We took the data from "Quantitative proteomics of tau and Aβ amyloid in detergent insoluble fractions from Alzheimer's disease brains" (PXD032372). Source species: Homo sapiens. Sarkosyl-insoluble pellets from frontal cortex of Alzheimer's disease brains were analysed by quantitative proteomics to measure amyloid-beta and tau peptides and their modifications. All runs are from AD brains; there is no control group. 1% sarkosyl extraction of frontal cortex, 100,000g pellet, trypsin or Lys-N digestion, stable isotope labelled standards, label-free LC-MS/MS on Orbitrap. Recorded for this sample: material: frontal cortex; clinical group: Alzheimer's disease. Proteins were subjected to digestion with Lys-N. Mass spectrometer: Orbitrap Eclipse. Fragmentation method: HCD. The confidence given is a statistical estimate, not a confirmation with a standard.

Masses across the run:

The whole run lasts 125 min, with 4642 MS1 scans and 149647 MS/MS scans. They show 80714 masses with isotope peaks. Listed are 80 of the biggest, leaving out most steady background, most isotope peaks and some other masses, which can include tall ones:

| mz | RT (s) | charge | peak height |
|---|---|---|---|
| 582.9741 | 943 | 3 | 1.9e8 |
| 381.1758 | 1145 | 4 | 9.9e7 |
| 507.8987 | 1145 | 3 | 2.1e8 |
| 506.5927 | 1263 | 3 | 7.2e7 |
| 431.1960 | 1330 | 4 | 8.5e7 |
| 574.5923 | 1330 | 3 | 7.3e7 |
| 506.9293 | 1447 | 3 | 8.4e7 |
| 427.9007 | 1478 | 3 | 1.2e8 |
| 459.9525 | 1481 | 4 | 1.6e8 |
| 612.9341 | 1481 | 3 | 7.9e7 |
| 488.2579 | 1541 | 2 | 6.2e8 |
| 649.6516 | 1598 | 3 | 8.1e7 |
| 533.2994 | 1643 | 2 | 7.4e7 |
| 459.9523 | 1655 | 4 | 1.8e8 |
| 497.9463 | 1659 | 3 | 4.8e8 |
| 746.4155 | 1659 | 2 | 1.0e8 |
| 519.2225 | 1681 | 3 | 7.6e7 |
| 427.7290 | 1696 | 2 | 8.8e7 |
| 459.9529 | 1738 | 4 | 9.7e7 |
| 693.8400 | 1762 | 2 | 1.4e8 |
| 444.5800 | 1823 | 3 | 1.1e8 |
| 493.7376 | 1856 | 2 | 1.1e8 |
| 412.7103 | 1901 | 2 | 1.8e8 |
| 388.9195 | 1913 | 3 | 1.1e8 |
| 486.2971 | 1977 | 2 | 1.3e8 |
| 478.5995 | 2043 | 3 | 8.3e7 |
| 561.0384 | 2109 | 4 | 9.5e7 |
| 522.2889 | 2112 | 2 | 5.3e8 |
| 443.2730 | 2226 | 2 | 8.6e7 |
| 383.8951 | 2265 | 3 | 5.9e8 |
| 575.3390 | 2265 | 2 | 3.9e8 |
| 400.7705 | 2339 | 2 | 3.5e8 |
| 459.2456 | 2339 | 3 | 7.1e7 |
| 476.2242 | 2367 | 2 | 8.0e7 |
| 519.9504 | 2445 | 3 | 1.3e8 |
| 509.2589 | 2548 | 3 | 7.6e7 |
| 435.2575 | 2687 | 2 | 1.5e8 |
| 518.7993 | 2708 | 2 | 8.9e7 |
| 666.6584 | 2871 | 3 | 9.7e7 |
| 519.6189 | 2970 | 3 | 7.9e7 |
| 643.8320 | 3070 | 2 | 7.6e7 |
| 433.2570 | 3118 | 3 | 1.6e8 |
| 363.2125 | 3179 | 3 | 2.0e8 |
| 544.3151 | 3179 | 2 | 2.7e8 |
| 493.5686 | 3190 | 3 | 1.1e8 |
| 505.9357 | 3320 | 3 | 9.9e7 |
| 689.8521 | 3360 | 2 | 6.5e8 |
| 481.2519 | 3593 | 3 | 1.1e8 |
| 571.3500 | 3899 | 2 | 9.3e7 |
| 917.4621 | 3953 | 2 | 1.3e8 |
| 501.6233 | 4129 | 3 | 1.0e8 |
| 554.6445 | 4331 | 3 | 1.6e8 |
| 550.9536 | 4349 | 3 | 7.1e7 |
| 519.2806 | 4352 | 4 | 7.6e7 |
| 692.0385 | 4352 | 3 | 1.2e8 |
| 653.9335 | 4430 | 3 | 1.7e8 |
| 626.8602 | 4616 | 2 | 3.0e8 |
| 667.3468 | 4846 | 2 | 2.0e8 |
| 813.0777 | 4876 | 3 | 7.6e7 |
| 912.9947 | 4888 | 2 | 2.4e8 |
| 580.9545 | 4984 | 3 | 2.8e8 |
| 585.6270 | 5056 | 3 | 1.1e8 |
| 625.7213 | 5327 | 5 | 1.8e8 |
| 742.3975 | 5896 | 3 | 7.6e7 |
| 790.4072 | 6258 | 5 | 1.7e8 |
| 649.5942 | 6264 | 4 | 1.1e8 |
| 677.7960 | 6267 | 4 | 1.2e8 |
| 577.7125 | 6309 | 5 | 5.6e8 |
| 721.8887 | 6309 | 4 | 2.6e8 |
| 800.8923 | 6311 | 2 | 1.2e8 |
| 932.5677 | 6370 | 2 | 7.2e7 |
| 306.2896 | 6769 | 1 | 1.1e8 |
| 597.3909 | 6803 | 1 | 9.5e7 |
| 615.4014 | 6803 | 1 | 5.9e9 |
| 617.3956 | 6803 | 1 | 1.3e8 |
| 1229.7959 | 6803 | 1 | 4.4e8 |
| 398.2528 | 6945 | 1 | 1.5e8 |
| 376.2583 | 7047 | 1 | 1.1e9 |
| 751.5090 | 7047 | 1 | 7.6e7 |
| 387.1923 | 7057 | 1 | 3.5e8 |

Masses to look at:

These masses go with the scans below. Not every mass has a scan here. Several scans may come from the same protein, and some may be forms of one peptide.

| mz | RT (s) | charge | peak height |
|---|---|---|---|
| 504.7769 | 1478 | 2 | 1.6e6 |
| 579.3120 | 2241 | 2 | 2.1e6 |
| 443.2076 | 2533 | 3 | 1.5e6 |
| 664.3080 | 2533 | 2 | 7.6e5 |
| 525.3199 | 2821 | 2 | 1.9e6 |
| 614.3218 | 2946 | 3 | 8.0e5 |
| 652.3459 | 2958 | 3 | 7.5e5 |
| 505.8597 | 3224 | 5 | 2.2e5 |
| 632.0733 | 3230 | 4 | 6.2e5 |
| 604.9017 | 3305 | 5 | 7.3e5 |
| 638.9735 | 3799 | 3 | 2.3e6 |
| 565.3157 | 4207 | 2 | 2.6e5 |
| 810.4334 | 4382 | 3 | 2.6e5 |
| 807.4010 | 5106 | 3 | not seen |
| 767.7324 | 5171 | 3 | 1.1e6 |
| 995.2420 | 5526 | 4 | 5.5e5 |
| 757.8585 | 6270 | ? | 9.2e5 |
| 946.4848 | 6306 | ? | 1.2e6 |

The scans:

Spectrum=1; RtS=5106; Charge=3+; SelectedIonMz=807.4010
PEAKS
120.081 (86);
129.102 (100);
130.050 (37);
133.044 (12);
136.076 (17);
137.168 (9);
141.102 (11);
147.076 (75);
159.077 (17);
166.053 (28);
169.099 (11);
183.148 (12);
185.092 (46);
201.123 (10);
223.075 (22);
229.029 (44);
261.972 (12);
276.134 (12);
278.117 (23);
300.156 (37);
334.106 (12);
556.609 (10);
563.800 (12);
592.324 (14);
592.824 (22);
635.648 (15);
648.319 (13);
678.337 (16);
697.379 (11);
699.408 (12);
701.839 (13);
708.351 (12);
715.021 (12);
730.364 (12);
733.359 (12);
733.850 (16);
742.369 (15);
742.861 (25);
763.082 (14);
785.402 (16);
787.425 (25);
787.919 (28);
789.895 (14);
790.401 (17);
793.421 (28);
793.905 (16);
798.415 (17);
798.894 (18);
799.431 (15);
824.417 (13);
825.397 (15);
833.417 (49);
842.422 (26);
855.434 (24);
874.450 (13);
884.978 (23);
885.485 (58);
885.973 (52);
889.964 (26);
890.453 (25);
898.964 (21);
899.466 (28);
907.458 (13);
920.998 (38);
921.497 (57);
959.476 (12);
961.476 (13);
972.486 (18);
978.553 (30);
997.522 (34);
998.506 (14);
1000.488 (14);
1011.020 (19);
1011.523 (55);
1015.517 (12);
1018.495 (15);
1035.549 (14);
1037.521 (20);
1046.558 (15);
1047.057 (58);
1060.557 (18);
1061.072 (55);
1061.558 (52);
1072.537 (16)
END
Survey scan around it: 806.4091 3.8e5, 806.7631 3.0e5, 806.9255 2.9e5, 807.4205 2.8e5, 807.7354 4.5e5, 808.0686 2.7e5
Leading candidate: KAVTGYRDPYSGSTISLFQAMQ
Estimated probability: 90%
Source protein: Plectin (PLEC, Q15149)
Assigned peaks: y1 (147.08), y2 (278.12), b12++ (648.32), b14++ (742.37), b15++ (798.89), b16++ (842.42), b17++ (898.96), b18++ (972.49), y1-NH3 (130.05), b3-H2O++ (141.10), b8-NH3 (874.45), b14-H2O++ (733.36), b14-NH3++ (733.85), b15-H2O++ (789.90), b15-NH3++ (790.40), b16-H2O++ (833.42), b17-H2O++ (889.96), b17-NH3++ (890.45), imm F (120.08), imm Y (136.08), b17++ 13C (899.47)

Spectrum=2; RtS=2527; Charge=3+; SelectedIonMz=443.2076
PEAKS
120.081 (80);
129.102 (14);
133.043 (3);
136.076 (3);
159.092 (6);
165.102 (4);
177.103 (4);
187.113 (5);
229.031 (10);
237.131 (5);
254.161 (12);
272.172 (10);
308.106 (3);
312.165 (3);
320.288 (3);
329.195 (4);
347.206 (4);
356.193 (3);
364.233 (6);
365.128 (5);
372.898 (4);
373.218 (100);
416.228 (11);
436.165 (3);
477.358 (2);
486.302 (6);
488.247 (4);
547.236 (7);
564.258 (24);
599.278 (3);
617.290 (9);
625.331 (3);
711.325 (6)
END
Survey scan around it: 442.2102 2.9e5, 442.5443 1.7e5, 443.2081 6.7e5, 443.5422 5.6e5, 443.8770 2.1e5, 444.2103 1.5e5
Leading candidate: KAFC[+57.0215]GFEDPRT
Estimated probability: 99%
Source protein: Plectin (PLEC, Q15149)
Assigned peaks: y3 (373.22), y3++ (187.11), y4 (488.25), y5 (617.29), b3 (347.21), b5 (564.26), b6 (711.33), y3-NH3 (356.19), y5-H2O (599.28), b3-H2O (329.20), b3-H2O++ (165.10), b5-NH3 (547.24), PR internal (254.16), FC[+57.0215] internal (308.11), FC[+57.0215]G internal (365.13), AFC[+57.0215]G internal (436.17), imm F (120.08), imm C(cam) (133.04)

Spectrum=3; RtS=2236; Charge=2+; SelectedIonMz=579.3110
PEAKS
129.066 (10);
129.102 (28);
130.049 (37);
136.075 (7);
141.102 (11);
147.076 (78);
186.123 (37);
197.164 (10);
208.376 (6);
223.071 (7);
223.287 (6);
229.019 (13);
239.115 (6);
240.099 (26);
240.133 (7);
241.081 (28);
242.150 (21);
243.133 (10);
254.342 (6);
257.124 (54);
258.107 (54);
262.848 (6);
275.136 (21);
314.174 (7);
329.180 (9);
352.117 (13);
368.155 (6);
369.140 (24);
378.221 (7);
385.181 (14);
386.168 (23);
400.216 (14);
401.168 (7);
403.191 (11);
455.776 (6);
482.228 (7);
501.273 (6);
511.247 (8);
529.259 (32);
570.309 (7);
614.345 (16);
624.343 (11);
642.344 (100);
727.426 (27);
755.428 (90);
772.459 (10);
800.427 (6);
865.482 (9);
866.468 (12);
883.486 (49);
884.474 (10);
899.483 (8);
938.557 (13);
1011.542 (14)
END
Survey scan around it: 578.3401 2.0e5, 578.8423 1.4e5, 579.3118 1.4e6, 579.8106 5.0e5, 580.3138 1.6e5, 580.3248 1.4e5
Leading candidate: KAEAELLQQQ
Estimated probability: 99%
Source protein: Plectin (PLEC, Q15149)
Assigned peaks: y1 (147.08), y2 (275.14), y3 (403.19), b3 (329.18), b4 (400.22), b5 (529.26), b6 (642.34), b7 (755.43), b7++ (378.22), b8 (883.49), b9 (1011.54), y1-H2O (129.07), y1-NH3 (130.05), y2-H2O (257.12), y2-NH3 (258.11), y3-H2O (385.18), y3-NH3 (386.17), b5-H2O (511.25), b8-H2O (865.48), b8-NH3 (866.47), a6 (614.35), p-H2O++ (570.31), LQ internal (242.15), EL internal (243.13), AEAE internal (401.17)

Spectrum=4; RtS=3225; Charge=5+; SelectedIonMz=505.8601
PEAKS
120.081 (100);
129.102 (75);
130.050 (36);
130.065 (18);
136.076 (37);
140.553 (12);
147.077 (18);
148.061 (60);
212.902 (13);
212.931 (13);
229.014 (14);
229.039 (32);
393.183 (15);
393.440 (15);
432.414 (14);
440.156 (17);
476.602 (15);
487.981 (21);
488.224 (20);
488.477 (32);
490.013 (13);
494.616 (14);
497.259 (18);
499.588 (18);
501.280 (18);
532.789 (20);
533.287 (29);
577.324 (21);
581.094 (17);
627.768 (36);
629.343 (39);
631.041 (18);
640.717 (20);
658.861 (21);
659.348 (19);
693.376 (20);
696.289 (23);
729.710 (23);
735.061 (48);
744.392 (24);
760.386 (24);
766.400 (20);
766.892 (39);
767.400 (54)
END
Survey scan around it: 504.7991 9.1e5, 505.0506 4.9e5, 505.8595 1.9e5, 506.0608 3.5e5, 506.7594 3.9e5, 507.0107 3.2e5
Leading candidate: KAARARQEELYSELQARETFE
Estimated probability: 90%
Source protein: Plectin (PLEC, Q15149)
Assigned peaks: y1 (148.06), y8++ (497.26), b10++ (577.32), b11++ (658.86), b13++ (766.89), b19+++ (744.39), y1-H2O (130.05), b12-H2O++ (693.38), imm F (120.08), imm Y (136.08), b13++ 13C (767.40)

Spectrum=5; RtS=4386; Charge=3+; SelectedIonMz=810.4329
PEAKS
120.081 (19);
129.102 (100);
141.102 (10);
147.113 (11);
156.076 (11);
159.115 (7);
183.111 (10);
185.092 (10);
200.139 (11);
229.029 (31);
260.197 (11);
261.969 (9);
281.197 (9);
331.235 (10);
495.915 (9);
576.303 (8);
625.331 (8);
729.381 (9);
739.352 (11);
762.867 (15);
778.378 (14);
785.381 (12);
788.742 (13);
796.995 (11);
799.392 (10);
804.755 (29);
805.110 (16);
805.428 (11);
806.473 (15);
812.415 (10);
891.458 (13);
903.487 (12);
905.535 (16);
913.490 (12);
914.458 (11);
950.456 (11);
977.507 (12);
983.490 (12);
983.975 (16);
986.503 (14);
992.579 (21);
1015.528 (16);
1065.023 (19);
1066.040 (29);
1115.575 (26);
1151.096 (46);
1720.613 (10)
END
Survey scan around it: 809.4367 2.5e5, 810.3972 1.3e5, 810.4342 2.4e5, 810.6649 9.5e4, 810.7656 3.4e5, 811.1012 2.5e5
Leading candidate: KAVTGYRDPYTGQSVSLFQALK
Estimated probability: 99%
Source protein: Plectin (PLEC, Q15149)
Assigned peaks: y1 (147.11), y2 (260.20), y3 (331.24), y7 (806.47), y8 (905.54), y9 (992.58), y18++ (1015.53), y19++ (1066.04), y20++ (1115.58), y21++ (1151.10), b2 (200.14), b8 (891.46), b10++ (576.30), b14++ (762.87), b15++ (812.42), y1-H2O (129.10), b2-NH3 (183.11), b3-H2O (281.20), b3-H2O++ (141.10), b18-NH3++ (977.51), p-NH3+++ (804.76), imm F (120.08)

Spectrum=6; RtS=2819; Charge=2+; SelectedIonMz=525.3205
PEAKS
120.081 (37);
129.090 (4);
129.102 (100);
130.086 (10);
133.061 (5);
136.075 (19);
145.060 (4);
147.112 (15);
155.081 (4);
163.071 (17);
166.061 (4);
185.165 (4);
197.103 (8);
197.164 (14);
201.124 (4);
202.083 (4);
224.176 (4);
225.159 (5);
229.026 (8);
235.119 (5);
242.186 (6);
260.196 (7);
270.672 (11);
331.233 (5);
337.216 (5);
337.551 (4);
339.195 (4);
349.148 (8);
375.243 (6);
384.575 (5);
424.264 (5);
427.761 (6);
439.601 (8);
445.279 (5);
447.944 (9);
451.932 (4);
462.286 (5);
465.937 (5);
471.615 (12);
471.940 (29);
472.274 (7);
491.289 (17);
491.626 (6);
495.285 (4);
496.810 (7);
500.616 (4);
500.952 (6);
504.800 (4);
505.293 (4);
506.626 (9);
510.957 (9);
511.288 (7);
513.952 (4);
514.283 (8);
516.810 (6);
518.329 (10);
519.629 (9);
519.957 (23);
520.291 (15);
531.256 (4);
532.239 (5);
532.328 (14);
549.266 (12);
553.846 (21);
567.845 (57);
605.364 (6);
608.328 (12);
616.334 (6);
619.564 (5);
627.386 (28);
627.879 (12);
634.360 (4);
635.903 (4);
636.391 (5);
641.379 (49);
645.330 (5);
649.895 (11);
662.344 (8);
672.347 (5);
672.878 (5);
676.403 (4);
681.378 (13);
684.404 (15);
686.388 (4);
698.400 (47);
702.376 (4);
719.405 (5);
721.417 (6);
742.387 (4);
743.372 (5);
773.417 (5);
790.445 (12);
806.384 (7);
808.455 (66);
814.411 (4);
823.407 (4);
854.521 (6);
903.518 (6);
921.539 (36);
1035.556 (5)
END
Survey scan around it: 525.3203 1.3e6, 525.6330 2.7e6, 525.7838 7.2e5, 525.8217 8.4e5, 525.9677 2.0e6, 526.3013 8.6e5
Leading candidate: KLSIYNALK
Estimated probability: 99%
Source protein: Plectin (PLEC, Q15149)
Assigned peaks: y1 (147.11), y2 (260.20), y3 (331.23), y4 (445.28), y6 (721.42), y7 (808.46), y8 (921.54), b2 (242.19), b5 (605.36), b6 (719.41), b7 (790.45), b8 (903.52), y1-H2O (129.10), y1-NH3 (130.09), b2-H2O (224.18), b2-NH3 (225.16), b6-NH3 (702.38), b7-NH3 (773.42), p-NH3++ (516.81), YNA internal (349.15), imm Y (136.08)

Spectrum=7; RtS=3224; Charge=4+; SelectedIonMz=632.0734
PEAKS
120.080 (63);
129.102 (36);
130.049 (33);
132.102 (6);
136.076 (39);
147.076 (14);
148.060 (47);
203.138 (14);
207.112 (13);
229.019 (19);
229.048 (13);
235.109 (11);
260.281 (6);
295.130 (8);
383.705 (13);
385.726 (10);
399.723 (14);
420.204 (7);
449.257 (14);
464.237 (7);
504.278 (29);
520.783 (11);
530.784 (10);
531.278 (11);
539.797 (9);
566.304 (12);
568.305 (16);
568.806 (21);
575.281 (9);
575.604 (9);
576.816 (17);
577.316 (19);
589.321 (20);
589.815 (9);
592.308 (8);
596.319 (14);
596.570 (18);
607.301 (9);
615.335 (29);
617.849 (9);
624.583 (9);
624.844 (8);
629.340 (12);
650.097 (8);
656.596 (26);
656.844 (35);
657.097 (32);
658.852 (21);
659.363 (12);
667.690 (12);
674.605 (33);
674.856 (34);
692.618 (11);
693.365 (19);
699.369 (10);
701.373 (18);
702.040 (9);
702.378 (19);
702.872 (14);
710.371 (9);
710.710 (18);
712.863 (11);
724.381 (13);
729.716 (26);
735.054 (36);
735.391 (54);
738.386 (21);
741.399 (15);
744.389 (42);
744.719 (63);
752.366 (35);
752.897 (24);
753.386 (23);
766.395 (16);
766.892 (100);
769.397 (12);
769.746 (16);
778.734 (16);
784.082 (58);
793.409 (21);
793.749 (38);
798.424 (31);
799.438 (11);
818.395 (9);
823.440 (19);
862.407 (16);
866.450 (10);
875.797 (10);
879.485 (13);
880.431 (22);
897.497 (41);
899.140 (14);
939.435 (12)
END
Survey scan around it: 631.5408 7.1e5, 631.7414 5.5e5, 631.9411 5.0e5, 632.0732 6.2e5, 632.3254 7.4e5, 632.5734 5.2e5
Same neutral mass as scan 4, at another charge and at about the same time. Recurring here: that scan's b10++, b11++, b13++, b19+++ and y1.
Leading candidate: KAARARQEELYSELQARETFE
Estimated probability: 99%
Source protein: Plectin (PLEC, Q15149)
Assigned peaks: y1 (148.06), y2 (295.13), y6 (752.37), y7 (880.43), b9++ (520.78), b10++ (577.32), b11++ (658.85), b12++ (702.38), b13++ (766.89), b14++ (823.44), b17+++ (667.69), b18+++ (710.71), b19+++ (744.39), b20+++ (793.41), y1-H2O (130.05), y7-H2O (862.41), b10-NH3++ (568.81), b12-H2O++ (693.37), imm F (120.08), imm Y (136.08), b19+++ 13C (744.72), b20+++ 13C (793.75)

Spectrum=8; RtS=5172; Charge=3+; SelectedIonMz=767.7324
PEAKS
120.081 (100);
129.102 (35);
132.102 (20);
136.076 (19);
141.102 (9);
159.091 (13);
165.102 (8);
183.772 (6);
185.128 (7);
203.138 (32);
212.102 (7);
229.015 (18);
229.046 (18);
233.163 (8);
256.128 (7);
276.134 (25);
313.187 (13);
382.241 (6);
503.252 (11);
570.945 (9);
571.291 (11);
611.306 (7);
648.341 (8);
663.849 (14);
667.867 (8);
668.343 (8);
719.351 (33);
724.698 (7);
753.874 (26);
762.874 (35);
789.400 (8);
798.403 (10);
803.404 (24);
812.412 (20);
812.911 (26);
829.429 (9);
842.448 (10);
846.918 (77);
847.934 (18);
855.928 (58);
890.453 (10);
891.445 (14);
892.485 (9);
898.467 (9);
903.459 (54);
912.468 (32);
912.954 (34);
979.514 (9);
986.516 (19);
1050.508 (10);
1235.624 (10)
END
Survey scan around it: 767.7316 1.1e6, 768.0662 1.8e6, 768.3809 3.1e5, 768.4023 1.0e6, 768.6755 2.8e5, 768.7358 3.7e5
Against scan 5, the neutral mass is about 128.10 Da lighter. The peaks in common include scan 5's b14++ and b15++. Shifted by that mass: that scan's y3 to 203.14 (y2 here).
Leading candidate: KAVTGYRDPYTGQSVSLFQAL
Estimated probability: 90%
Source protein: Plectin (PLEC, Q15149)
Assigned peaks: y1 (132.10), y2 (203.14), b13++ (719.35), b14++ (762.87), b15++ (812.41), b16++ (855.93), b17++ (912.47), y2-H2O (185.13), y3-H2O (313.19), b3-H2O++ (141.10), b4-H2O (382.24), b11-NH3 (1235.62), b14-H2O++ (753.87), b15-H2O++ (803.40), b16-H2O++ (846.92), b17-H2O++ (903.46), FQ internal (276.13), imm F (120.08), imm Y (136.08), b15++ 13C (812.91)

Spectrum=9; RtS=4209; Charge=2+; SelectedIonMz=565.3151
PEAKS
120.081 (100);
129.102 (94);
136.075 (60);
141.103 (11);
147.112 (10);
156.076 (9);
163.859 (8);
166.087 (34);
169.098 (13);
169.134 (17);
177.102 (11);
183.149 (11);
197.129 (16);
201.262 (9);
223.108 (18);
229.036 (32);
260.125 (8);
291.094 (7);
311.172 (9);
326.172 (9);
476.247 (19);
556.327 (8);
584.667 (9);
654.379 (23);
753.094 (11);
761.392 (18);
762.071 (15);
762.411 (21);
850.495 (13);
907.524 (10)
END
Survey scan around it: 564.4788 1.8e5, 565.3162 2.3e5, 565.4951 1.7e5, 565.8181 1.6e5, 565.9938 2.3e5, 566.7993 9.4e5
Leading candidate: KTPVEVPVGGF
Estimated probability: 90%
Source protein: Plectin (PLEC, Q15149)
Assigned peaks: y1 (166.09), y2 (223.11), y5 (476.25), b6 (654.38), b8 (850.50), b9 (907.52), PVGG internal (311.17), PVE internal (326.17), imm F (120.08)

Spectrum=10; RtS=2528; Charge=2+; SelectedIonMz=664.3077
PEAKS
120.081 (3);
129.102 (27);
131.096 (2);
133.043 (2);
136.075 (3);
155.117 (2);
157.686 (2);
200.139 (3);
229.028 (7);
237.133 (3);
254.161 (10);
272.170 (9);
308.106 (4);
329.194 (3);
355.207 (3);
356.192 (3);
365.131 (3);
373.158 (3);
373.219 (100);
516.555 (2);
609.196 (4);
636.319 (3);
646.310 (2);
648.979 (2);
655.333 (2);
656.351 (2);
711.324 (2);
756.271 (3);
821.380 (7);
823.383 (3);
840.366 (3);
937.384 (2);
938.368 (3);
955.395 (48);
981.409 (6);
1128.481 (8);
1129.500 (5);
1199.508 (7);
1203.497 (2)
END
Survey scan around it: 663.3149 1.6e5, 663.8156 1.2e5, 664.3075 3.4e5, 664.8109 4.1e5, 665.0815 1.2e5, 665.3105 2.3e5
Leading candidate: KAFC[+57.0215]GFEDPRT
Estimated probability: 99%
Source protein: Plectin (PLEC, Q15149)
Assigned peaks: y3 (373.22), y7 (821.38), y8 (981.41), y9 (1128.48), y10 (1199.51), b2 (200.14), b6 (711.32), b7 (840.37), b8 (955.40), y3-H2O (355.21), y3-NH3 (356.19), b3-H2O (329.19), b8-H2O (937.38), b8-NH3 (938.37), PR internal (254.16), FC[+57.0215] internal (308.11), imm F (120.08), imm C(cam) (133.04)

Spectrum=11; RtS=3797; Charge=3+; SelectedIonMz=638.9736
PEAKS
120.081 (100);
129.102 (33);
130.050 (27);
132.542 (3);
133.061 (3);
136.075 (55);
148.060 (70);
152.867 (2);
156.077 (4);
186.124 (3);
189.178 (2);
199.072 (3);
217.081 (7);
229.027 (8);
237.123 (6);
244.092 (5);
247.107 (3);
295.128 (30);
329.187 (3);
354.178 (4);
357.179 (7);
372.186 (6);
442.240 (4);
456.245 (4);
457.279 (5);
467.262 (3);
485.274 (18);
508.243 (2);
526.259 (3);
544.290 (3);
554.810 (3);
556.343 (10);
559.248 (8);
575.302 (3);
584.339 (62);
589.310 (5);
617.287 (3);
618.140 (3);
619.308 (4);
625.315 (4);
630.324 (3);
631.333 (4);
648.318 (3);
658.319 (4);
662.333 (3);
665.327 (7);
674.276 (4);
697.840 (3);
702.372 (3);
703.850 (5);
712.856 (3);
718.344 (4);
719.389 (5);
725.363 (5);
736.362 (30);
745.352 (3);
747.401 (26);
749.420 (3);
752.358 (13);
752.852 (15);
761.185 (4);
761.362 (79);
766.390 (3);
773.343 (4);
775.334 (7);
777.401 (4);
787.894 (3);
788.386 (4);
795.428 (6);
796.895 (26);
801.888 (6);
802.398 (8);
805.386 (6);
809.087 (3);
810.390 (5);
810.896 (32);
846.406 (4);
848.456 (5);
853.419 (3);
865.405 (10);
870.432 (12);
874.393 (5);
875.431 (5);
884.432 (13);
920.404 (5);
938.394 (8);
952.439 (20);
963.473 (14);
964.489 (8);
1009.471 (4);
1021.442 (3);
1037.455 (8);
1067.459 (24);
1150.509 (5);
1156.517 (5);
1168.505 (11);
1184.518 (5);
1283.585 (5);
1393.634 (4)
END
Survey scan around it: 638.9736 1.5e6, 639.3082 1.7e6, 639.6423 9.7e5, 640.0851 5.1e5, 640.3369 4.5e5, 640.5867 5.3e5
Leading candidate: KGGELVYTDSEARDVFE
Estimated probability: 99%
Source protein: Plectin (PLEC, Q15149)
Assigned peaks: y1 (148.06), y2 (295.13), y5 (665.33), y6 (736.36), y7 (865.41), y8 (952.44), y9 (1067.46), y10 (1168.51), b2 (186.12), b4 (372.19), b5 (485.27), b6 (584.34), b7 (747.40), b8 (848.46), b9 (963.47), b13++ (703.85), b14++ (761.36), b15++ (810.90), b16++ (884.43), y1-H2O (130.05), y6-H2O (718.34), y10-H2O (1150.51), b4-H2O (354.18), b5-H2O (467.26), b12-NH3++ (617.29), b14-H2O++ (752.36), b14-NH3++ (752.85), b15-H2O++ (801.89), b16-H2O++ (875.43), a5 (457.28), a6 (556.34), TD-H2O internal (199.07), TD internal (217.08), GGE internal (244.09), GGEL internal (357.18), ARDV internal (442.24), imm F (120.08), imm Y (136.08)

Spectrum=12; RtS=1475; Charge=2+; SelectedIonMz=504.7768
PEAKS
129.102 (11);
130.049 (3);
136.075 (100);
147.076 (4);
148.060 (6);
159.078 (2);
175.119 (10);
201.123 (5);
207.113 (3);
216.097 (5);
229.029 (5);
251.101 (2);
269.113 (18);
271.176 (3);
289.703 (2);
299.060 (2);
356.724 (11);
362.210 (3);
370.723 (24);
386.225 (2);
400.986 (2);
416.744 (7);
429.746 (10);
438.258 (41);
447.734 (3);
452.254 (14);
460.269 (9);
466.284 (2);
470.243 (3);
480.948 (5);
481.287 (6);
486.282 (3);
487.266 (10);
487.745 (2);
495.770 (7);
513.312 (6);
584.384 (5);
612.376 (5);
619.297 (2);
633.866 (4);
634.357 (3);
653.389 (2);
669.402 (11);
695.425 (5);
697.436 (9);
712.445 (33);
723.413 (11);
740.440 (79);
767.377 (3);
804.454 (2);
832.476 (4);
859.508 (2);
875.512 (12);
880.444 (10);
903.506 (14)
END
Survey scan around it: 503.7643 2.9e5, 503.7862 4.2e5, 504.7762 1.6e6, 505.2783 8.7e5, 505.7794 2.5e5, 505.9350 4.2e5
Leading candidate: KLRDVGAYS
Estimated probability: 99%
Source protein: Plectin (PLEC, Q15149)
Assigned peaks: y2 (269.11), y8 (880.44), b4 (513.31), b5 (612.38), b6 (669.40), b7 (740.44), b7++ (370.72), b8 (903.51), b8++ (452.25), y2-H2O (251.10), b7-NH3 (723.41), b7-NH3++ (362.21), a5 (584.38), a7 (712.45), a8 (875.51), p-H2O++ (495.77), imm Y (136.08)

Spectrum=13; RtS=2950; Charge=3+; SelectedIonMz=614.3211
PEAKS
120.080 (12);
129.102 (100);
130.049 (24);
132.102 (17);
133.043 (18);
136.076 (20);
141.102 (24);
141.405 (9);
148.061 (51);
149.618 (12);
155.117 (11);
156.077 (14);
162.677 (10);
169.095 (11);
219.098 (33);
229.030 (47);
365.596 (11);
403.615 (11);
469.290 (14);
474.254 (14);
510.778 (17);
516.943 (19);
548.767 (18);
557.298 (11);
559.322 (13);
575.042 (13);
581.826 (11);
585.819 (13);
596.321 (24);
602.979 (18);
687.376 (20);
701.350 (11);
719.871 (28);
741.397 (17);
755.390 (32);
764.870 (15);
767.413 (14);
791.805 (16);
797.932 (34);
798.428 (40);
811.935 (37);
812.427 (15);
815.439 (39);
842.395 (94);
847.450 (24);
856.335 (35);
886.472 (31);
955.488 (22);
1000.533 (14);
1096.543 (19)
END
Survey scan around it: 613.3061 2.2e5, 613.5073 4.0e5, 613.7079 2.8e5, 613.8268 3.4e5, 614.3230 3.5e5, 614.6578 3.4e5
Leading candidate: RQLAEEDLAQQRALAE
Estimated probability: 99%
Source protein: Plectin (PLEC, Q15149)
Assigned peaks: y1 (148.06), y2 (219.10), y5 (559.32), y6 (687.38), y7 (815.44), y8 (886.47), b4 (469.29), b7 (842.40), b8 (955.49), b12++ (719.87), b13++ (755.39), b14++ (811.94), b15++ (847.45), y1-H2O (130.05)

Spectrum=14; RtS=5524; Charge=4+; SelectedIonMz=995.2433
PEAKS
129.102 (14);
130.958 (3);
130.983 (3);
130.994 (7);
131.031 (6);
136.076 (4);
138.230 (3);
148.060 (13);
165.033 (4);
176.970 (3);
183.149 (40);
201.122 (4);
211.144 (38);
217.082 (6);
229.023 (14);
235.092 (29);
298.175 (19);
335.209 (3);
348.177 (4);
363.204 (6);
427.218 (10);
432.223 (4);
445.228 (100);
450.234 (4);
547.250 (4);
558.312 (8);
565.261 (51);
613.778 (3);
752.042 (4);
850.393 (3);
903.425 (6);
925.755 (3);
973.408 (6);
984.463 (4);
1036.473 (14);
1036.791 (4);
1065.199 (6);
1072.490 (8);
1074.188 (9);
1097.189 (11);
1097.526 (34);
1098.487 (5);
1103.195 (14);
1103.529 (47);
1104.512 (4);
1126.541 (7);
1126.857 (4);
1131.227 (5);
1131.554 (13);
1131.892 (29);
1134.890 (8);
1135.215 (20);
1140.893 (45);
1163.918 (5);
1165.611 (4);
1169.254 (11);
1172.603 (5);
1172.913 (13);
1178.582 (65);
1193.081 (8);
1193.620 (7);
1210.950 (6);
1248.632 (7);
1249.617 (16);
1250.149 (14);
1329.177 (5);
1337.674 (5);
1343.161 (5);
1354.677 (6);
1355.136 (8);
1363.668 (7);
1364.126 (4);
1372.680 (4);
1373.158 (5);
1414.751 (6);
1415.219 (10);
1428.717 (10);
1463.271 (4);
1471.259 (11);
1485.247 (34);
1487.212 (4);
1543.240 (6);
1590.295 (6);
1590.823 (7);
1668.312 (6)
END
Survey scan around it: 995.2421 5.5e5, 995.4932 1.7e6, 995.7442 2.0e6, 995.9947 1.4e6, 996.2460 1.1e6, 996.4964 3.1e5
Leading candidate: KAYSDPSTGEPATYGELQQRC[+57.0215]RPDQLTGLSLLPLSE
Estimated probability: 90%
Source protein: Plectin (PLEC, Q15149)
Assigned peaks: y1 (148.06), y2 (235.09), y3 (348.18), y4 (445.23), y5 (558.31), b3 (363.20), b4 (450.23), b5 (565.26), b8 (850.39), b10 (1036.47), b24+++ (903.43), b29+++ (1074.19), b30+++ (1103.20), b31+++ (1140.89), b32+++ (1178.58), b33+++ (1210.95), b34+++ (1248.63), y2-H2O (217.08), y4-H2O (427.22), b4-H2O (432.22), b5-H2O (547.25), a3 (335.21), LP-CO internal (183.15), LS internal (201.12), LP internal (211.14), PLS internal (298.18), imm Y (136.08), b30+++ 13C (1103.53)

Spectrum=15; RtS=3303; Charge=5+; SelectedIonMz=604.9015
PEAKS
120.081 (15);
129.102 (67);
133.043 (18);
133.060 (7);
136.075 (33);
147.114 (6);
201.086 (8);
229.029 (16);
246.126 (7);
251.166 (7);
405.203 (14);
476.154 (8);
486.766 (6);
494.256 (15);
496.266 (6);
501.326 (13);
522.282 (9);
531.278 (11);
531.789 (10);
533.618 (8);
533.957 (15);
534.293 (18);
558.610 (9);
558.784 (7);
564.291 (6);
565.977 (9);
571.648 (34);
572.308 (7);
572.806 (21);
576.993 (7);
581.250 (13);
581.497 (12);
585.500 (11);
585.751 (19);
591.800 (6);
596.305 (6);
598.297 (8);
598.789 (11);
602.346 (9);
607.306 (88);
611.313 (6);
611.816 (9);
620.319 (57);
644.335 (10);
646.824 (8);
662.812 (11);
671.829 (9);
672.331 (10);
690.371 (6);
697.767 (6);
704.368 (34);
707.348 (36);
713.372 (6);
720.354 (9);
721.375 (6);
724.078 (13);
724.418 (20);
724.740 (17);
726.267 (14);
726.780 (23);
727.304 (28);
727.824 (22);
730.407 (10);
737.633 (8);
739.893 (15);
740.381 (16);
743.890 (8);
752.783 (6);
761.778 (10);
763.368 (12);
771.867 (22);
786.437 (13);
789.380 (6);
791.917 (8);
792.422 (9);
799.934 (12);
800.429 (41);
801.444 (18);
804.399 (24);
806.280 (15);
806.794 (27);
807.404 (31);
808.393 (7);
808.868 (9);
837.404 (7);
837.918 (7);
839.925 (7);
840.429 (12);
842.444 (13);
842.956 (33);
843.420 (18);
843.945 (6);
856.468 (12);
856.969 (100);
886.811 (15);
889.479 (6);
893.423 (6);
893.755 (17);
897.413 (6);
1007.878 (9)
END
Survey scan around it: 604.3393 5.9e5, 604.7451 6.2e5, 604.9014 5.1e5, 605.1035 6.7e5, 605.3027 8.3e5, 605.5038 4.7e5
Leading candidate: KTLPN[+0.9840]GRDALDGPAAEAEPEHSFDGLRR
Estimated probability: 75%
Source protein: Plectin (PLEC, Q15149), if the peptide is right
Assigned peaks: y4 (501.33), y4++ (251.17), y8++ (494.26), y9++ (558.78), y10++ (607.31), y10+++ (405.20), y11++ (671.83), y12++ (707.35), y13++ (771.87), y25+++ (893.42), b10++ (534.29), b11++ (591.80), b12++ (620.32), b14++ (704.37), b15++ (739.89), b16++ (804.40), b17++ (839.93), b26+++ (897.41), y10-H2O++ (598.30), y10-NH3++ (598.79), y11-H2O++ (662.81), y13-NH3++ (763.37), b12-H2O++ (611.31), b12-NH3++ (611.82), imm F (120.08), y11++ 13C (672.33), b17++ 13C (840.43), y25+++ 13C (893.76)

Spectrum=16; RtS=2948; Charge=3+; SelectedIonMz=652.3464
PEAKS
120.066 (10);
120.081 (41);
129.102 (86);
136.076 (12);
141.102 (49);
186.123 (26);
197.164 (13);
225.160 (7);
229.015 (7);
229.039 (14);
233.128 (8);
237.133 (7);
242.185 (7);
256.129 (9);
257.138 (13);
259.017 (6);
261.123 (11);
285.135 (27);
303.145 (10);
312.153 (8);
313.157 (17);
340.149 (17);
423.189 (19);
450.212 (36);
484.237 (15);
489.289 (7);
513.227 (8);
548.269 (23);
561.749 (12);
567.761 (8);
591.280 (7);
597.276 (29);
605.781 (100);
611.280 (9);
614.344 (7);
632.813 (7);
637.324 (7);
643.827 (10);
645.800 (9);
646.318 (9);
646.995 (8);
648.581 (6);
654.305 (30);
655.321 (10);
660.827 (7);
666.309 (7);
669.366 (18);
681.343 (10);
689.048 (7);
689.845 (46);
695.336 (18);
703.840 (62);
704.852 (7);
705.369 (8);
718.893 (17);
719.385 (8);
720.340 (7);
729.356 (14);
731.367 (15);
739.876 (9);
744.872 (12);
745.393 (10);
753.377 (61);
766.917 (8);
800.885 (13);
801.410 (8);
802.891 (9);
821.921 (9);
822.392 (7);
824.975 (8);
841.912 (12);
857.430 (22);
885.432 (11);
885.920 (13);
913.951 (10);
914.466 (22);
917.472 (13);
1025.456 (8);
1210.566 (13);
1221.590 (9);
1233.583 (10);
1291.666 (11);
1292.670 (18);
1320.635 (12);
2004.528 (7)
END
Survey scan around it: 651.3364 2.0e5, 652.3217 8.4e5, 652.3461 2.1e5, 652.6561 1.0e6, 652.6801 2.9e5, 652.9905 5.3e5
Leading candidate: KLLSAERAVTGYKDPYSG
Estimated probability: 90%
Source protein: Plectin (PLEC, Q15149)
Assigned peaks: y4 (423.19), y6 (666.31), y15++ (800.89), y16++ (857.43), y17++ (913.95), b2 (242.19), b14++ (766.92), b2-NH3 (225.16), imm Y (136.08)

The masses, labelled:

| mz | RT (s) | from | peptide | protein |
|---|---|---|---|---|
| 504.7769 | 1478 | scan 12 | KLRDVGAYS | PLEC |
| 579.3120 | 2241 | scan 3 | KAEAELLQQQ | PLEC |
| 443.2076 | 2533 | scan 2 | KAFC[+57.0215]GFEDPRT | PLEC |
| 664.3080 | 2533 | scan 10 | KAFC[+57.0215]GFEDPRT | PLEC |
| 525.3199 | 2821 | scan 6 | KLSIYNALK | PLEC |
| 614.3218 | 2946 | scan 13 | RQLAEEDLAQQRALAE | PLEC |
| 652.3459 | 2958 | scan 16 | KLLSAERAVTGYKDPYSG | PLEC |
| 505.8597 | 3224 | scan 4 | KAARARQEELYSELQARETFE | PLEC |
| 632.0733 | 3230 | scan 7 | KAARARQEELYSELQARETFE | PLEC |
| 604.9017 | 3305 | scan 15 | KTLPN[+0.9840]GRDALDGPAAEAEPEHSFDGLRR (uncertain) | PLEC, if the peptide is right |
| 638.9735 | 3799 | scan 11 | KGGELVYTDSEARDVFE | PLEC |
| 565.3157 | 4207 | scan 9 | KTPVEVPVGGF | PLEC |
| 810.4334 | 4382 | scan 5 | KAVTGYRDPYTGQSVSLFQALK | PLEC |
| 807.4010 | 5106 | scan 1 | KAVTGYRDPYSGSTISLFQAMQ | PLEC |
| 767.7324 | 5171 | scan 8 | KAVTGYRDPYTGQSVSLFQAL | PLEC |
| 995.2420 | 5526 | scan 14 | KAYSDPSTGEPATYGELQQRC[+57.0215]RPDQLTGLSLLPLSE | PLEC |
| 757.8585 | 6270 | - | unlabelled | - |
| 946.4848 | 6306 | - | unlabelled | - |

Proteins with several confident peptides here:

- Scans 1, 2, 3, 4, 5, 6, 7, 8, 9, 10, 11, 12, 13, 14 and 16: 13 peptides of Plectin (PLEC, Q15149). These scans cover residues 2431-2446, 2463-2472, 3027-3043, 3174-3182, 3237-3258, 3316-3383, 3568-3589, 4140-4157, 4491-4501 and 4561-4569 of its 4684 residues. Scan 15 may belong here too.